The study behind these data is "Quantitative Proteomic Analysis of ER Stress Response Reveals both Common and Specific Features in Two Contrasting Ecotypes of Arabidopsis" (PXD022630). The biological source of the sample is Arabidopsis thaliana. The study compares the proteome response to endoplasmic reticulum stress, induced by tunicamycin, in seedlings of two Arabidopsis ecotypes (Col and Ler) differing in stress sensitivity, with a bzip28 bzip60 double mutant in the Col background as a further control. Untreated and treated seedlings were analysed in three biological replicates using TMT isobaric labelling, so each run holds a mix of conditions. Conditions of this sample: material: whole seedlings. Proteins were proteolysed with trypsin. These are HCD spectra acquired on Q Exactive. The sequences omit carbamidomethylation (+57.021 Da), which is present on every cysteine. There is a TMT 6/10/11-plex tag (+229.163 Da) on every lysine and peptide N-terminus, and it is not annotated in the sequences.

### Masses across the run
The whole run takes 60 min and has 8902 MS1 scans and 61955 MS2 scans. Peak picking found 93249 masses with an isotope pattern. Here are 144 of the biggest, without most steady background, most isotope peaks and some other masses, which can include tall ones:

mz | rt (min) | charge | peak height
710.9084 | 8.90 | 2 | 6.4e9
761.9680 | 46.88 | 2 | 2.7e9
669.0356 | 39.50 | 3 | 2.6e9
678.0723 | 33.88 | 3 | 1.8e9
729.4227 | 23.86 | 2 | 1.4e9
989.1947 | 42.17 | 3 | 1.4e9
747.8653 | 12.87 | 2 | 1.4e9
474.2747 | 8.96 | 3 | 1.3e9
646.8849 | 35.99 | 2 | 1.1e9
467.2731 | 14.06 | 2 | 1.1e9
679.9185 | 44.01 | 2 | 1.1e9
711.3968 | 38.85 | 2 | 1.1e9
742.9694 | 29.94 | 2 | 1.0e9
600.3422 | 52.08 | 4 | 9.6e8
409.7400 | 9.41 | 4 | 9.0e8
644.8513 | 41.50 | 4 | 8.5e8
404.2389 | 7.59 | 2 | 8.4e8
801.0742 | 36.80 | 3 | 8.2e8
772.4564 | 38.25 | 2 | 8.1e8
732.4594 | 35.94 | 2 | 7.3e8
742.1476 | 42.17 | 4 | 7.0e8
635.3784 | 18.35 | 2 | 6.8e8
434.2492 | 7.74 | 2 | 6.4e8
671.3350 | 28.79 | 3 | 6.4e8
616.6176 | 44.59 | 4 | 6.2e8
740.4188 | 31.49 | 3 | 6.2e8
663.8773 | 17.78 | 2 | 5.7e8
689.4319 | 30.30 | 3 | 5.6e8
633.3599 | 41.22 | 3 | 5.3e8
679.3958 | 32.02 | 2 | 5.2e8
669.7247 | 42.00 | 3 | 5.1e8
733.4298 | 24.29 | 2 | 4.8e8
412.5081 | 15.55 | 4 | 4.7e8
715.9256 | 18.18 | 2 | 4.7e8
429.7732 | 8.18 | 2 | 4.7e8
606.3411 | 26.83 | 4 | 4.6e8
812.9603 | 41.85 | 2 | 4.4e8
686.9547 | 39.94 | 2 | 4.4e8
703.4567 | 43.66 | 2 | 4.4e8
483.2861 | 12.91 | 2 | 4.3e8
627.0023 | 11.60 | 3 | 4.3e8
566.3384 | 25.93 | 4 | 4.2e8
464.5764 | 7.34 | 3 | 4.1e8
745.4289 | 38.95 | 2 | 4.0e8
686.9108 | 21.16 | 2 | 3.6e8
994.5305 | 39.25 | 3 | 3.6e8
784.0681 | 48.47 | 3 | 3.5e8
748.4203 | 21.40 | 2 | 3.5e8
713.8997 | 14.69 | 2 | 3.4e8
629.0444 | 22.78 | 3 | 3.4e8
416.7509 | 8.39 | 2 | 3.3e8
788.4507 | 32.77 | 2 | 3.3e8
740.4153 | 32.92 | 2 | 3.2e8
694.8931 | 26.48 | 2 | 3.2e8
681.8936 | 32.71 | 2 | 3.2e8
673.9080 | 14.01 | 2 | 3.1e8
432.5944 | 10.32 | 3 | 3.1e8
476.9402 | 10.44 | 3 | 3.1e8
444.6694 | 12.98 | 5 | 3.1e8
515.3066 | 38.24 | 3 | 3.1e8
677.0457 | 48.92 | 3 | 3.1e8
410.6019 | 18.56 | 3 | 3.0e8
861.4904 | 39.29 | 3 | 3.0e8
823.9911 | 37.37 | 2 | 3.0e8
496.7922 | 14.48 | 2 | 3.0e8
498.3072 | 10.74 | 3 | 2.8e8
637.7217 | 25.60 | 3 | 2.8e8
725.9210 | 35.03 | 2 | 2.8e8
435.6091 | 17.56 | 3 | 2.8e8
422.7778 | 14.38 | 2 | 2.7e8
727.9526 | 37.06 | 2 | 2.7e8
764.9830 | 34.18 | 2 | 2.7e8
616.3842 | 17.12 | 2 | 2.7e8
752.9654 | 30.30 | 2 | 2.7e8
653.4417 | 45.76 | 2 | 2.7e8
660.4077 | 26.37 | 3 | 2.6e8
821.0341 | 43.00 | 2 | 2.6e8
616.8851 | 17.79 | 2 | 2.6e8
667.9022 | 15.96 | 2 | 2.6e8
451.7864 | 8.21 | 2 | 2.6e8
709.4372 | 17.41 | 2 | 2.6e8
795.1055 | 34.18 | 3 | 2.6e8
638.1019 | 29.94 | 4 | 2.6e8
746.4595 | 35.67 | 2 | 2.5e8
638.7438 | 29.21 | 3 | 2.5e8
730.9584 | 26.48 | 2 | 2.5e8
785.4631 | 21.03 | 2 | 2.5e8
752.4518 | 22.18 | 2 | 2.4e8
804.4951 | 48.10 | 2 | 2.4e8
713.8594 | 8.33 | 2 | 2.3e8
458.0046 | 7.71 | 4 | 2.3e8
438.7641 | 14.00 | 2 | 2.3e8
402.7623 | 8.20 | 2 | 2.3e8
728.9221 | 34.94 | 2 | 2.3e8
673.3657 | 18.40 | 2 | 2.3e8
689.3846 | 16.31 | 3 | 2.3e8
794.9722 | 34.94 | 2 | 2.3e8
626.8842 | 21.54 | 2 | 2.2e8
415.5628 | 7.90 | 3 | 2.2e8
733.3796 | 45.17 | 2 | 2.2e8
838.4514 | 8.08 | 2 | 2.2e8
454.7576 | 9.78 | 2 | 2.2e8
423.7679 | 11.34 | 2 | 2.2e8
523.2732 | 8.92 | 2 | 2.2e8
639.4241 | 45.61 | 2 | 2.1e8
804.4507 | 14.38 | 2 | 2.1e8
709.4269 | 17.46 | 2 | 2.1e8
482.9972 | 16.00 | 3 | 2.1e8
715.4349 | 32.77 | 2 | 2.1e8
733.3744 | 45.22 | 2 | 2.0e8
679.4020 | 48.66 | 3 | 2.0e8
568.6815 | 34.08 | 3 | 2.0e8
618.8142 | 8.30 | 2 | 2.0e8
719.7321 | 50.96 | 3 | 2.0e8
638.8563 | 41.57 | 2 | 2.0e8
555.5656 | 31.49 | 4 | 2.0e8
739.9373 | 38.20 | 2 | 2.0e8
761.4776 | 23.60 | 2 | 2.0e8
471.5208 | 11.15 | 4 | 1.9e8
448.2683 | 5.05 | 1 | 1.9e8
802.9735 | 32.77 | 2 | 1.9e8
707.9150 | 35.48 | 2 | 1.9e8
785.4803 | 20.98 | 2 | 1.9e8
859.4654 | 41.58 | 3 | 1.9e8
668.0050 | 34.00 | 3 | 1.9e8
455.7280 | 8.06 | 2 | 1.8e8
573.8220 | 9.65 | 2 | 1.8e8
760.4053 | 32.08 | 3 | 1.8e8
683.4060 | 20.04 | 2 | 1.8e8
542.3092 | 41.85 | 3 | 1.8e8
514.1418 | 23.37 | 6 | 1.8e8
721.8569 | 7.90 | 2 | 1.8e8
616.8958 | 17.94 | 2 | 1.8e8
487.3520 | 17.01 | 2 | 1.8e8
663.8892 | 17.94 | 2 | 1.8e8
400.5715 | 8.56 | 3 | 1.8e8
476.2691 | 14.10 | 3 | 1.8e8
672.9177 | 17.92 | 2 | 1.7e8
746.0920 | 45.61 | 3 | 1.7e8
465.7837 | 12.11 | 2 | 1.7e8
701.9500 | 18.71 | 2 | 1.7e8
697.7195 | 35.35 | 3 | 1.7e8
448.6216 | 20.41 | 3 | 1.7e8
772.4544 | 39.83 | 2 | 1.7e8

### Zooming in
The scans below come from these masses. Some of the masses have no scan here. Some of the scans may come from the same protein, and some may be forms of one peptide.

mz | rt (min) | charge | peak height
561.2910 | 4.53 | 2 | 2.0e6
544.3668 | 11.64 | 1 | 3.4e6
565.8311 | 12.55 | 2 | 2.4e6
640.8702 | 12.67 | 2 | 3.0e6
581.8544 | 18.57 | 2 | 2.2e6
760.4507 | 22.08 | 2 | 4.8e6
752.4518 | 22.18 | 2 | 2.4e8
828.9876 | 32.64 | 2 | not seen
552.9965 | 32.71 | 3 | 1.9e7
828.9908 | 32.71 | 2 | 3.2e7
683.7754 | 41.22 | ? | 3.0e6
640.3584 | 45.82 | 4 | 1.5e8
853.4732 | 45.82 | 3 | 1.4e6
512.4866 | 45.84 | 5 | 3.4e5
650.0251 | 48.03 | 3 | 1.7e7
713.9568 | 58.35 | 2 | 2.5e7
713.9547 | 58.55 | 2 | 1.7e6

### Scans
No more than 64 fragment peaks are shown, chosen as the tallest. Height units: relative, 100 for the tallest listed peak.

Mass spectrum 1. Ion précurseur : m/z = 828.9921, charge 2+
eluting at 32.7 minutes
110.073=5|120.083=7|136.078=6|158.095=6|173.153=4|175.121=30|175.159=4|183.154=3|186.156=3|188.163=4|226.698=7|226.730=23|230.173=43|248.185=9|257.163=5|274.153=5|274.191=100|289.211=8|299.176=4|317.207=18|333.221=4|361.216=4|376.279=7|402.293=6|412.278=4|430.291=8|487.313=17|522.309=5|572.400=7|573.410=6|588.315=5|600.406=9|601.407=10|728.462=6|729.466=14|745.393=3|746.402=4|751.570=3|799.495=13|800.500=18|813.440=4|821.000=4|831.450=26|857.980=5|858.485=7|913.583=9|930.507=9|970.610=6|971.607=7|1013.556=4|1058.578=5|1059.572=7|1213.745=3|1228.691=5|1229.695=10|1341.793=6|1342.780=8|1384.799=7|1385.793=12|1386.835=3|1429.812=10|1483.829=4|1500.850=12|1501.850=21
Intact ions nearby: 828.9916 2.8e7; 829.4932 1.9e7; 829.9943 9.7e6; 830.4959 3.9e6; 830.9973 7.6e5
Fragment assignments: y2 = 274.191, intact tag = 230.173, y1 = 175.121, b1 = 317.207, b3 = 487.313, b6 = 799.495, b4 = 600.406, b2 = 430.291, a1 = 289.211, a4 = 572.400, y8 = 858.485, b5 = 728.462, y1-NH3 = 158.095, a4+i = 573.410, a2 = 402.293, y2-NH3 = 257.163, internal-GIQ = 299.176, b2-H2O = 412.278, y7 = 745.393
Top hit: SLGIQAIGLEGDVR, 99%

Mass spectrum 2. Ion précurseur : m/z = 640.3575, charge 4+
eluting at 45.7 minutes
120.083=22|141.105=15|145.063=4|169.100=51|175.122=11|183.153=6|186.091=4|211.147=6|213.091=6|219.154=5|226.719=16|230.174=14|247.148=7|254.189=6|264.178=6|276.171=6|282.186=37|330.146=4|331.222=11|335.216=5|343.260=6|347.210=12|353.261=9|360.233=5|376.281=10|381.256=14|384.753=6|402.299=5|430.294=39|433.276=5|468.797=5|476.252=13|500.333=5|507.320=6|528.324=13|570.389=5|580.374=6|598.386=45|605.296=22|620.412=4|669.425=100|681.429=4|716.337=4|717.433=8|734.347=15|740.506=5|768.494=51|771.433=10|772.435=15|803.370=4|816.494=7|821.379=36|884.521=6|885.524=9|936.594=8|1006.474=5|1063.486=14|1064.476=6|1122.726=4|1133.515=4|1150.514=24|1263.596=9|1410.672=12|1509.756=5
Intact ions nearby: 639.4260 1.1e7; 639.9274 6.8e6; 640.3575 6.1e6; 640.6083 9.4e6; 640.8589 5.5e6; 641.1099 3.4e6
Fragment assignments: b5 = 669.425, internal-PA = 169.100, b6 = 768.494, b4 = 598.386, b2 = 430.294, internal-PAI = 282.186, y7 = 821.379, y11 = 1150.514, immonium F = 120.083, y5 = 605.296, y6 = 734.347, internal-PA-CO = 141.105, internal-VPAI = 381.256, intact tag = 230.174, y10 = 1063.486, y4 = 476.252, internal-PAIVF = 528.324, y13 = 1410.672, y3 = 347.210, b1 = 331.222, y1 = 175.122, y12 = 1263.596, b8 = 936.594, internal-VF = 247.148, y10+i = 1064.476, b4-H2O = 580.374, y2 = 276.171, y14 = 1509.756, a6 = 740.506, y9 = 1006.474, internal-IVF = 360.233, a4 = 570.389, internal-VF-CO = 219.154, a2 = 402.299, internal-GQ = 186.091, y7-H2O = 803.370, internal-SG = 145.063, internal-SGGQ = 330.146, y6-H2O = 716.337
Top hit: TVPAAVPAIVFLSGGQSEEEATR, 99%

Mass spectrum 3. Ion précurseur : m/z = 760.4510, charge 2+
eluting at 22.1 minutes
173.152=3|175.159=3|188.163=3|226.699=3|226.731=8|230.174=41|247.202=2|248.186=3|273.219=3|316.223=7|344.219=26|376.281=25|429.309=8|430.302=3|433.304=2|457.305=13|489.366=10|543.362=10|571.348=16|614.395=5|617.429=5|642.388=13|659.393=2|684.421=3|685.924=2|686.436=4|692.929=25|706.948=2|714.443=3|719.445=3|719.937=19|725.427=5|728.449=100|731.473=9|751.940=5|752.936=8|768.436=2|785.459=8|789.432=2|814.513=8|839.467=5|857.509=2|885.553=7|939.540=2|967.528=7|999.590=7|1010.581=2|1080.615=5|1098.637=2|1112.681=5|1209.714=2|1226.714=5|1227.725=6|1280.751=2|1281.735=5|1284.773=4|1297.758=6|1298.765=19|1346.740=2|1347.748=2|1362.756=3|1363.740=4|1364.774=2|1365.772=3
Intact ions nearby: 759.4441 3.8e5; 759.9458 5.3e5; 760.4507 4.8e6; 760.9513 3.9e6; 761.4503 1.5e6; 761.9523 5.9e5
Fragment assignments: p-CH4SO²⁺ = 728.449, intact tag = 230.174, b1 = 344.219, y1 = 376.281, b3 = 571.348, b2 = 457.305, b4 = 642.388, y2 = 489.366, y4 = 731.473, a2 = 429.309, y5-CH4SO = 814.513, a1 = 316.223, b7-CH4SO = 967.528, y7-CH4SO = 999.590, y6-CH4SO = 885.553, b6-CH4SO = 839.467, y8-CH4SO = 1112.681, y3 = 617.429, b8-CH4SO = 1080.615, b5-CH4SO = 725.427, p-NH3²⁺ = 751.940, a4 = 614.395, y4-NH3 = 714.443, b5 = 789.432
Top hit: NLNAM(ox)NQLK, 99%

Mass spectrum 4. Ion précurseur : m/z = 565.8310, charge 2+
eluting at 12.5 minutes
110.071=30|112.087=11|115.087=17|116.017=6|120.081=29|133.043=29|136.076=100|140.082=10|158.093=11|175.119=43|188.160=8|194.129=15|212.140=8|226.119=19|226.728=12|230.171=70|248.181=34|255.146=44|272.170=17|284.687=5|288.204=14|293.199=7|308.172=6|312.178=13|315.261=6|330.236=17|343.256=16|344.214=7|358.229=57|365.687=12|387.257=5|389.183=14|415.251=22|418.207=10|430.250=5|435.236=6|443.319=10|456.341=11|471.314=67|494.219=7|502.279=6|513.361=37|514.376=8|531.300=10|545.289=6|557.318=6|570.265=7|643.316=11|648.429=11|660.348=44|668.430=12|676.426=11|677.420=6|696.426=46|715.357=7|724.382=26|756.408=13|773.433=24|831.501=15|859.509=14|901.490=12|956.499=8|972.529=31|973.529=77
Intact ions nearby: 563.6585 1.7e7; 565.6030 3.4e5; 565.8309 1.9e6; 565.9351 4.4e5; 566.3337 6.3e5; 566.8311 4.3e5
Fragment assignments: immonium Y = 136.076, intact tag = 230.171, b2 = 471.314, b1 = 358.229, b4 = 696.426, y5 = 660.348, y2-NH3 = 255.146, y1 = 175.119, y6 = 773.433, internal-PQ = 226.119, y2 = 272.170, a1 = 330.236, internal-PQY = 389.183, y6-NH3 = 756.408, a4 = 668.430, immonium R-NH3 = 112.087, y1-NH3 = 158.093, y5-NH3 = 643.316, y3-NH3 = 418.207, a2 = 443.319, p-NH3²⁺ = 557.318, y3 = 435.236, y4-H2O = 545.289
Top hit: QLPQYPR, 85%

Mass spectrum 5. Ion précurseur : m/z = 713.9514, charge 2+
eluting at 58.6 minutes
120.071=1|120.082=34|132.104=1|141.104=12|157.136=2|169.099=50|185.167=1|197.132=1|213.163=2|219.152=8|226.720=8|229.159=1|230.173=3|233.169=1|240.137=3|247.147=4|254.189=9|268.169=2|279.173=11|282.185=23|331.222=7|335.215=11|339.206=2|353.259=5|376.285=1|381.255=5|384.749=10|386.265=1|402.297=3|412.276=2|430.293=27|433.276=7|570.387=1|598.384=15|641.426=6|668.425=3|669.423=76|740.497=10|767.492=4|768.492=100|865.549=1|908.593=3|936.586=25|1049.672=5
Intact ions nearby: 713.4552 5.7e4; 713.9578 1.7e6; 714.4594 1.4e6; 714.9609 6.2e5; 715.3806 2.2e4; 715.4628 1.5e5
Compared with scan 2, this peptide measures about 1131.51 Da lighter. Shared peaks include scan 2's b1, b2, b4, b5, b6 and b8.
Fragment assignments: b6 = 768.492, b5 = 669.423, internal-PA = 169.099, immonium F = 120.082, b2 = 430.293, b8 = 936.586, internal-PAI = 282.185, b4 = 598.384, internal-PA-CO = 141.104, y2 = 279.173, a6 = 740.497, internal-VF-CO = 219.152, b1 = 331.222, a5 = 641.426, internal-VPAI = 381.255, b9 = 1049.672, internal-VF = 247.147, a2 = 402.297, a8 = 908.593, intact tag = 230.173, internal-PAA = 240.137, internal-VPAA = 339.206, internal-VPA = 268.169, internal-IV = 213.163, a4 = 570.387, internal-IV-CO = 185.167, internal-VP = 197.132, b7 = 865.549, y1 = 132.104
Top hit: TVPAAVPAIVFL, 90%

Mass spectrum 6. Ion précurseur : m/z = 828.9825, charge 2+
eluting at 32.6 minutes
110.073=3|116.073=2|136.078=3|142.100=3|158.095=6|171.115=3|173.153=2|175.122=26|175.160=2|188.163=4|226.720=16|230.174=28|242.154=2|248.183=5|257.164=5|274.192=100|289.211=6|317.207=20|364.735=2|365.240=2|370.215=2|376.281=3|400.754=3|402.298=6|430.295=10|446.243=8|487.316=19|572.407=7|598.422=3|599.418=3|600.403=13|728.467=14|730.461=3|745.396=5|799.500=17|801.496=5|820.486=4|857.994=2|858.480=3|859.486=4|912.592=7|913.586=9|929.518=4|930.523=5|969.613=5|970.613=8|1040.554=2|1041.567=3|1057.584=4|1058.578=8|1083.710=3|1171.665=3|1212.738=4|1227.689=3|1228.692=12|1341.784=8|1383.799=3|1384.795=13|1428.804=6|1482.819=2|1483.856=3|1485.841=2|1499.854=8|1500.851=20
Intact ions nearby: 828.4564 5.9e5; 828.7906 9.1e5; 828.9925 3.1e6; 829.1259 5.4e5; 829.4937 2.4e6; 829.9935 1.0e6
Same precursor as scan 1 and at about the same time. Recurring here: that scan's b3, b4, b5, b6, y1, y2, y7 and y8.
Fragment assignments: y2 = 274.192, intact tag = 230.174, y1 = 175.122, b1 = 317.207, b3 = 487.316, b6 = 799.500, b5 = 728.467, b4 = 600.403, b2 = 430.295, y4 = 446.243, b7 = 912.592, a4 = 572.407, a2 = 402.298, a1 = 289.211, y1-NH3 = 158.095, y2-NH3 = 257.164, y7 = 745.396, b8 = 969.613, y10 = 1057.584, y9 = 929.518, p-NH3²⁺ = 820.486, y8+i = 859.486, y8 = 858.480, y12 = 1227.689, internal-LG = 171.115, b12 = 1383.799, internal-IQ = 242.154, y10-NH3 = 1040.554, internal-GIQA = 370.215
Top hit: SLGIQAIGLEGDVR, 99%

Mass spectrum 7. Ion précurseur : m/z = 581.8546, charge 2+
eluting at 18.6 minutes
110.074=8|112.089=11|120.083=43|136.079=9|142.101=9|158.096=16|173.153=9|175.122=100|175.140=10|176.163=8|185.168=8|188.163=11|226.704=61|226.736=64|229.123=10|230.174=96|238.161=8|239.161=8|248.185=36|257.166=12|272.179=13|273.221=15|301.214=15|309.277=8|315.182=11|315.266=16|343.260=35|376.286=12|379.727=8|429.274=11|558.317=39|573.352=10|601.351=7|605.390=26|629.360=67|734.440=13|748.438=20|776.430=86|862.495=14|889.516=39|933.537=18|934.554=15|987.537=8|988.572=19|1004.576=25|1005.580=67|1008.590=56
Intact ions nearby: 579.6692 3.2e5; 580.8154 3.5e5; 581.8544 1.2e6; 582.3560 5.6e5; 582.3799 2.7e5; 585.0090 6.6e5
Fragment assignments: y1 = 175.122, intact tag = 230.174, b5 = 776.430, b4 = 629.360, immonium F = 120.083, b3 = 558.317, b6 = 889.516, y5 = 605.390, a5 = 748.438, y1-NH3 = 158.096, a1 = 273.221, b1 = 301.214, y7 = 862.495, y6 = 734.440, y2-NH3 = 257.166, immonium R-NH3 = 112.089, b2 = 429.274
Top hit: AQEAFLVR, 99%

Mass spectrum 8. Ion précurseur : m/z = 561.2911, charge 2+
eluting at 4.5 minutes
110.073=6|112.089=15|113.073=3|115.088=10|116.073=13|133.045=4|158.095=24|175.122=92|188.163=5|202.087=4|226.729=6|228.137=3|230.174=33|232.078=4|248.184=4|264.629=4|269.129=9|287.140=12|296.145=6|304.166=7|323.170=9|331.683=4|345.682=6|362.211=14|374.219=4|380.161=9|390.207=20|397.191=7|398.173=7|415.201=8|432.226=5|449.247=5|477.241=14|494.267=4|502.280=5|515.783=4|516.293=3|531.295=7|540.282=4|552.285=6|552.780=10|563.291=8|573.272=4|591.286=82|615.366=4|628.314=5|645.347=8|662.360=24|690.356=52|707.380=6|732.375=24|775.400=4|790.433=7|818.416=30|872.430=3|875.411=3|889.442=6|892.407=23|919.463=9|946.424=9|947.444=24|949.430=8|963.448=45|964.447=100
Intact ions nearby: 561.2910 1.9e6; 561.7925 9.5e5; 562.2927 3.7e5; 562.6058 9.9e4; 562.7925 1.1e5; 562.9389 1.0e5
Fragment assignments: y1 = 175.122, b3 = 591.286, b4 = 690.356, intact tag = 230.174, b5 = 818.416, y6 = 732.375, a4 = 662.360, y1-NH3 = 158.095, b1 = 390.207, immonium R-NH3 = 112.089, a1 = 362.211, b2 = 477.241, y2-NH3 = 287.140, p-NH3²⁺ = 552.780, a3 = 563.291, y5 = 645.347, y3-NH3 = 415.201, y2 = 304.166, y4 = 531.295, p-H2O²⁺ = 552.285, y5-NH3 = 628.314, y3 = 432.226, a2 = 449.247, internal-SN = 202.087, b3-H2O = 573.272, immonium C(cam) = 133.045, internal-VQ = 228.137
Top hit: CSNVQER, 99%

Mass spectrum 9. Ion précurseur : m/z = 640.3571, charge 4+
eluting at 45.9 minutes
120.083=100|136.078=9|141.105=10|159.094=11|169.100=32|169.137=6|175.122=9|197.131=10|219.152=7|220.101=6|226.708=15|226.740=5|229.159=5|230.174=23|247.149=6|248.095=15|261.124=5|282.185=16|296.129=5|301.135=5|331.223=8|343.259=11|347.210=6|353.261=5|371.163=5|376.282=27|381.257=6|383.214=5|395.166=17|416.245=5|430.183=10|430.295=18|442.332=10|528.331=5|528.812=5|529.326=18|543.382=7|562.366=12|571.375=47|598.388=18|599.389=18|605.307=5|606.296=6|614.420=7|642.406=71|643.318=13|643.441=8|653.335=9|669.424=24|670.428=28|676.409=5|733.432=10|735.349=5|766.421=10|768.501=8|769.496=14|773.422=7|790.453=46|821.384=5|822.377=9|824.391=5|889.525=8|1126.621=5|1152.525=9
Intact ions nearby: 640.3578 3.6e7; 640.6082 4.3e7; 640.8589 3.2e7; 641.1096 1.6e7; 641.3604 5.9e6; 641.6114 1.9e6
The same precursor as scan 2 and at about the same time. The peaks in common include that scan's b2, b4, b5, b6, y1, y3, y5 and y7.
Fragment assignments: immonium F = 120.083, b5 = 669.424, intact tag = 230.174, b2 = 430.295, b4 = 598.388, internal-PAI = 282.185, y1 = 175.122, b1 = 331.223, b6 = 768.501, internal-VPAI = 381.257, y3 = 347.210, y7 = 821.384, y5 = 605.307, internal-PAIVF = 528.331
Top hit: TVPAAVPAIVFLSGGQSEEEATR, 90%

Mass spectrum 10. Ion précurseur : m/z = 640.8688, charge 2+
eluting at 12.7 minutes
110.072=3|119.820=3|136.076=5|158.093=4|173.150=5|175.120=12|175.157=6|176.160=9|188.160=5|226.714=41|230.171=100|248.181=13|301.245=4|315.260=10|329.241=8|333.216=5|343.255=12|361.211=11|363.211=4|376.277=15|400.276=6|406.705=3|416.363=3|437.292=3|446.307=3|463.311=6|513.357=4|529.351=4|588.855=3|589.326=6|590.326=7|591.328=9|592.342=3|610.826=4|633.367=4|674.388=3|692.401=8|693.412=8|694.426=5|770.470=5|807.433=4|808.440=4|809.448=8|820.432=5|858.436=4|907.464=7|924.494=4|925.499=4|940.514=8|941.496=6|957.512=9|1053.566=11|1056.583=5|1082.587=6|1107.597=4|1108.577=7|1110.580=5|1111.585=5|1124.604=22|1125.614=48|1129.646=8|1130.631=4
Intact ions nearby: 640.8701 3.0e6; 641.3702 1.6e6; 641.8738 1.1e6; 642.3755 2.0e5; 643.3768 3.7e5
Fragment assignments: no ion series assigned
Top hit: no peptide assigned

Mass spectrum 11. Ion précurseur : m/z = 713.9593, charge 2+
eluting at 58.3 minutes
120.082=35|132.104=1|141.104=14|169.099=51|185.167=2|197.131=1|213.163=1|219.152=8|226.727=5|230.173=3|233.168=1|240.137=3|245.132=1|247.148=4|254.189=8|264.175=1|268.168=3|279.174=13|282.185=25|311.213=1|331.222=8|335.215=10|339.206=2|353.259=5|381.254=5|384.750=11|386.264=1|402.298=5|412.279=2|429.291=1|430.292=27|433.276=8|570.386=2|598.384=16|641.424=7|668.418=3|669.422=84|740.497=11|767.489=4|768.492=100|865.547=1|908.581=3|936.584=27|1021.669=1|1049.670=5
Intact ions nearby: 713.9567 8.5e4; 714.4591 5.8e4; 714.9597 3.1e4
The same precursor as scan 5 and at about the same time. Recurring here: scan 5's b4, b5, b6, b7, b8, b9, y1 and y2.
Fragment assignments: b6 = 768.492, b5 = 669.422, internal-PA = 169.099, immonium F = 120.082, b2 = 430.292, b8 = 936.584, internal-PAI = 282.185, b4 = 598.384, internal-PA-CO = 141.104, y2 = 279.174, a6 = 740.497, internal-VF-CO = 219.152, b1 = 331.222, a5 = 641.424, b9 = 1049.670, internal-VPAI = 381.254, a2 = 402.298, internal-VF = 247.148, internal-PAA = 240.137, a8 = 908.581, intact tag = 230.173, internal-VPA = 268.168, internal-IV-CO = 185.167, internal-VPAA = 339.206, b2-H2O = 412.279, a4 = 570.386, y1 = 132.104, internal-IV = 213.163, a9 = 1021.669, internal-VP = 197.131, b7 = 865.547
Top hit: TVPAAVPAIVFL, 99%

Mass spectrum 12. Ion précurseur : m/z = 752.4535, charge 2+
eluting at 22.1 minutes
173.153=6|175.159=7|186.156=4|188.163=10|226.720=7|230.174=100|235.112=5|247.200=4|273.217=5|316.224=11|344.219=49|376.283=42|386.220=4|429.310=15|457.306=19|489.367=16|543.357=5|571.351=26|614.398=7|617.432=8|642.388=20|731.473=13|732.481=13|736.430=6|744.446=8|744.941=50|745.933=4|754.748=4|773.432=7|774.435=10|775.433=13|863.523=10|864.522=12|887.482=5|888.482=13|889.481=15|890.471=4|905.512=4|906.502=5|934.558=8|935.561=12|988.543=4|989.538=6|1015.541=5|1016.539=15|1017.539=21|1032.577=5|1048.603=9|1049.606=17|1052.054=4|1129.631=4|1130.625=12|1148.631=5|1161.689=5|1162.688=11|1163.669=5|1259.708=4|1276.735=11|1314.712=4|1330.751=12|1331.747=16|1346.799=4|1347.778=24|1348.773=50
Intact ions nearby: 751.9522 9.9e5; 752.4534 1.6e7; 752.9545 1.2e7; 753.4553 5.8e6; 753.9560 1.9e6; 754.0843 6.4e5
Against scan 3, this peptide measures about 16.00 Da lighter. Recurring here: scan 3's b1, b2, b3, b4, y1, y2, y3 and y4. Moved by the same mass: scan 3's b5 to 773.432.
Fragment assignments: intact tag = 230.174, b1 = 344.219, y1 = 376.283, b3 = 571.351, b4 = 642.388, b2 = 457.306, y2 = 489.367, a2 = 429.310, y4 = 731.473, a1 = 316.224, y3 = 617.432, a4 = 614.398, b5 = 773.432, b6 = 887.482, b7 = 1015.541, a3 = 543.357
Top hit: NLNAMNQLK, 99%

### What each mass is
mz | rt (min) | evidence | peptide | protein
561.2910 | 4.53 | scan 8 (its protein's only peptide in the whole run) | CSNVQER | GAMMACAL1 (or a close relative) (rests on one peptide)
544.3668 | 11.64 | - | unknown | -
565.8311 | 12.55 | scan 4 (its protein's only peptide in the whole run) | QLPQYPR | MPK4 (or a close relative) (rests on one peptide)
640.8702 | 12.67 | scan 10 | unknown | -
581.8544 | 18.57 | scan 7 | AQEAFLVR | FBA6
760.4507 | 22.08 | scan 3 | NLNAM(ox)NQLK | FBA6 (or a close relative)
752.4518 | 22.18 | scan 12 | NLNAMNQLK | FBA6 (or a close relative)
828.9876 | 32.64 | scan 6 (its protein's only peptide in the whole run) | SLGIQAIGLEGDVR | 2,4-dienoyl-CoA reductase [(3E)-enoyl-CoA-producing] (A0A5S9XBH8) (rests on one peptide)
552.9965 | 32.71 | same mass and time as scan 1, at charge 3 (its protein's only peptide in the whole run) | SLGIQAIGLEGDVR | 2,4-dienoyl-CoA reductase [(3E)-enoyl-CoA-producing] (A0A5S9XBH8) (rests on one peptide)
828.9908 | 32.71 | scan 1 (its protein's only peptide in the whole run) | SLGIQAIGLEGDVR | 2,4-dienoyl-CoA reductase [(3E)-enoyl-CoA-producing] (A0A5S9XBH8) (rests on one peptide)
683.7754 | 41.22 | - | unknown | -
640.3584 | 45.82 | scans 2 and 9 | TVPAAVPAIVFLSGGQSEEEATR | FBA6 (or a close relative)
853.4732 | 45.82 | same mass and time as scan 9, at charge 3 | TVPAAVPAIVFLSGGQSEEEATR | FBA6 (or a close relative)
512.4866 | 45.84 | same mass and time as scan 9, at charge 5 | TVPAAVPAIVFLSGGQSEEEATR | FBA6 (or a close relative)
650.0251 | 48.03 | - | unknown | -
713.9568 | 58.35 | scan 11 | TVPAAVPAIVFL | FBA6 (or a close relative)
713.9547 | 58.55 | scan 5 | TVPAAVPAIVFL | FBA6 (or a close relative)

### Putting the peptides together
- Scans 2, 3, 5, 7, 9, 11 and 12: 4 peptides of Fructose-bisphosphate aldolase 6, cytosolic (FBA6, Q9SJQ9). These scans cover residues 254-285 and 318-325 of its 358 residues. 3 of the peptides could also come from a close relative.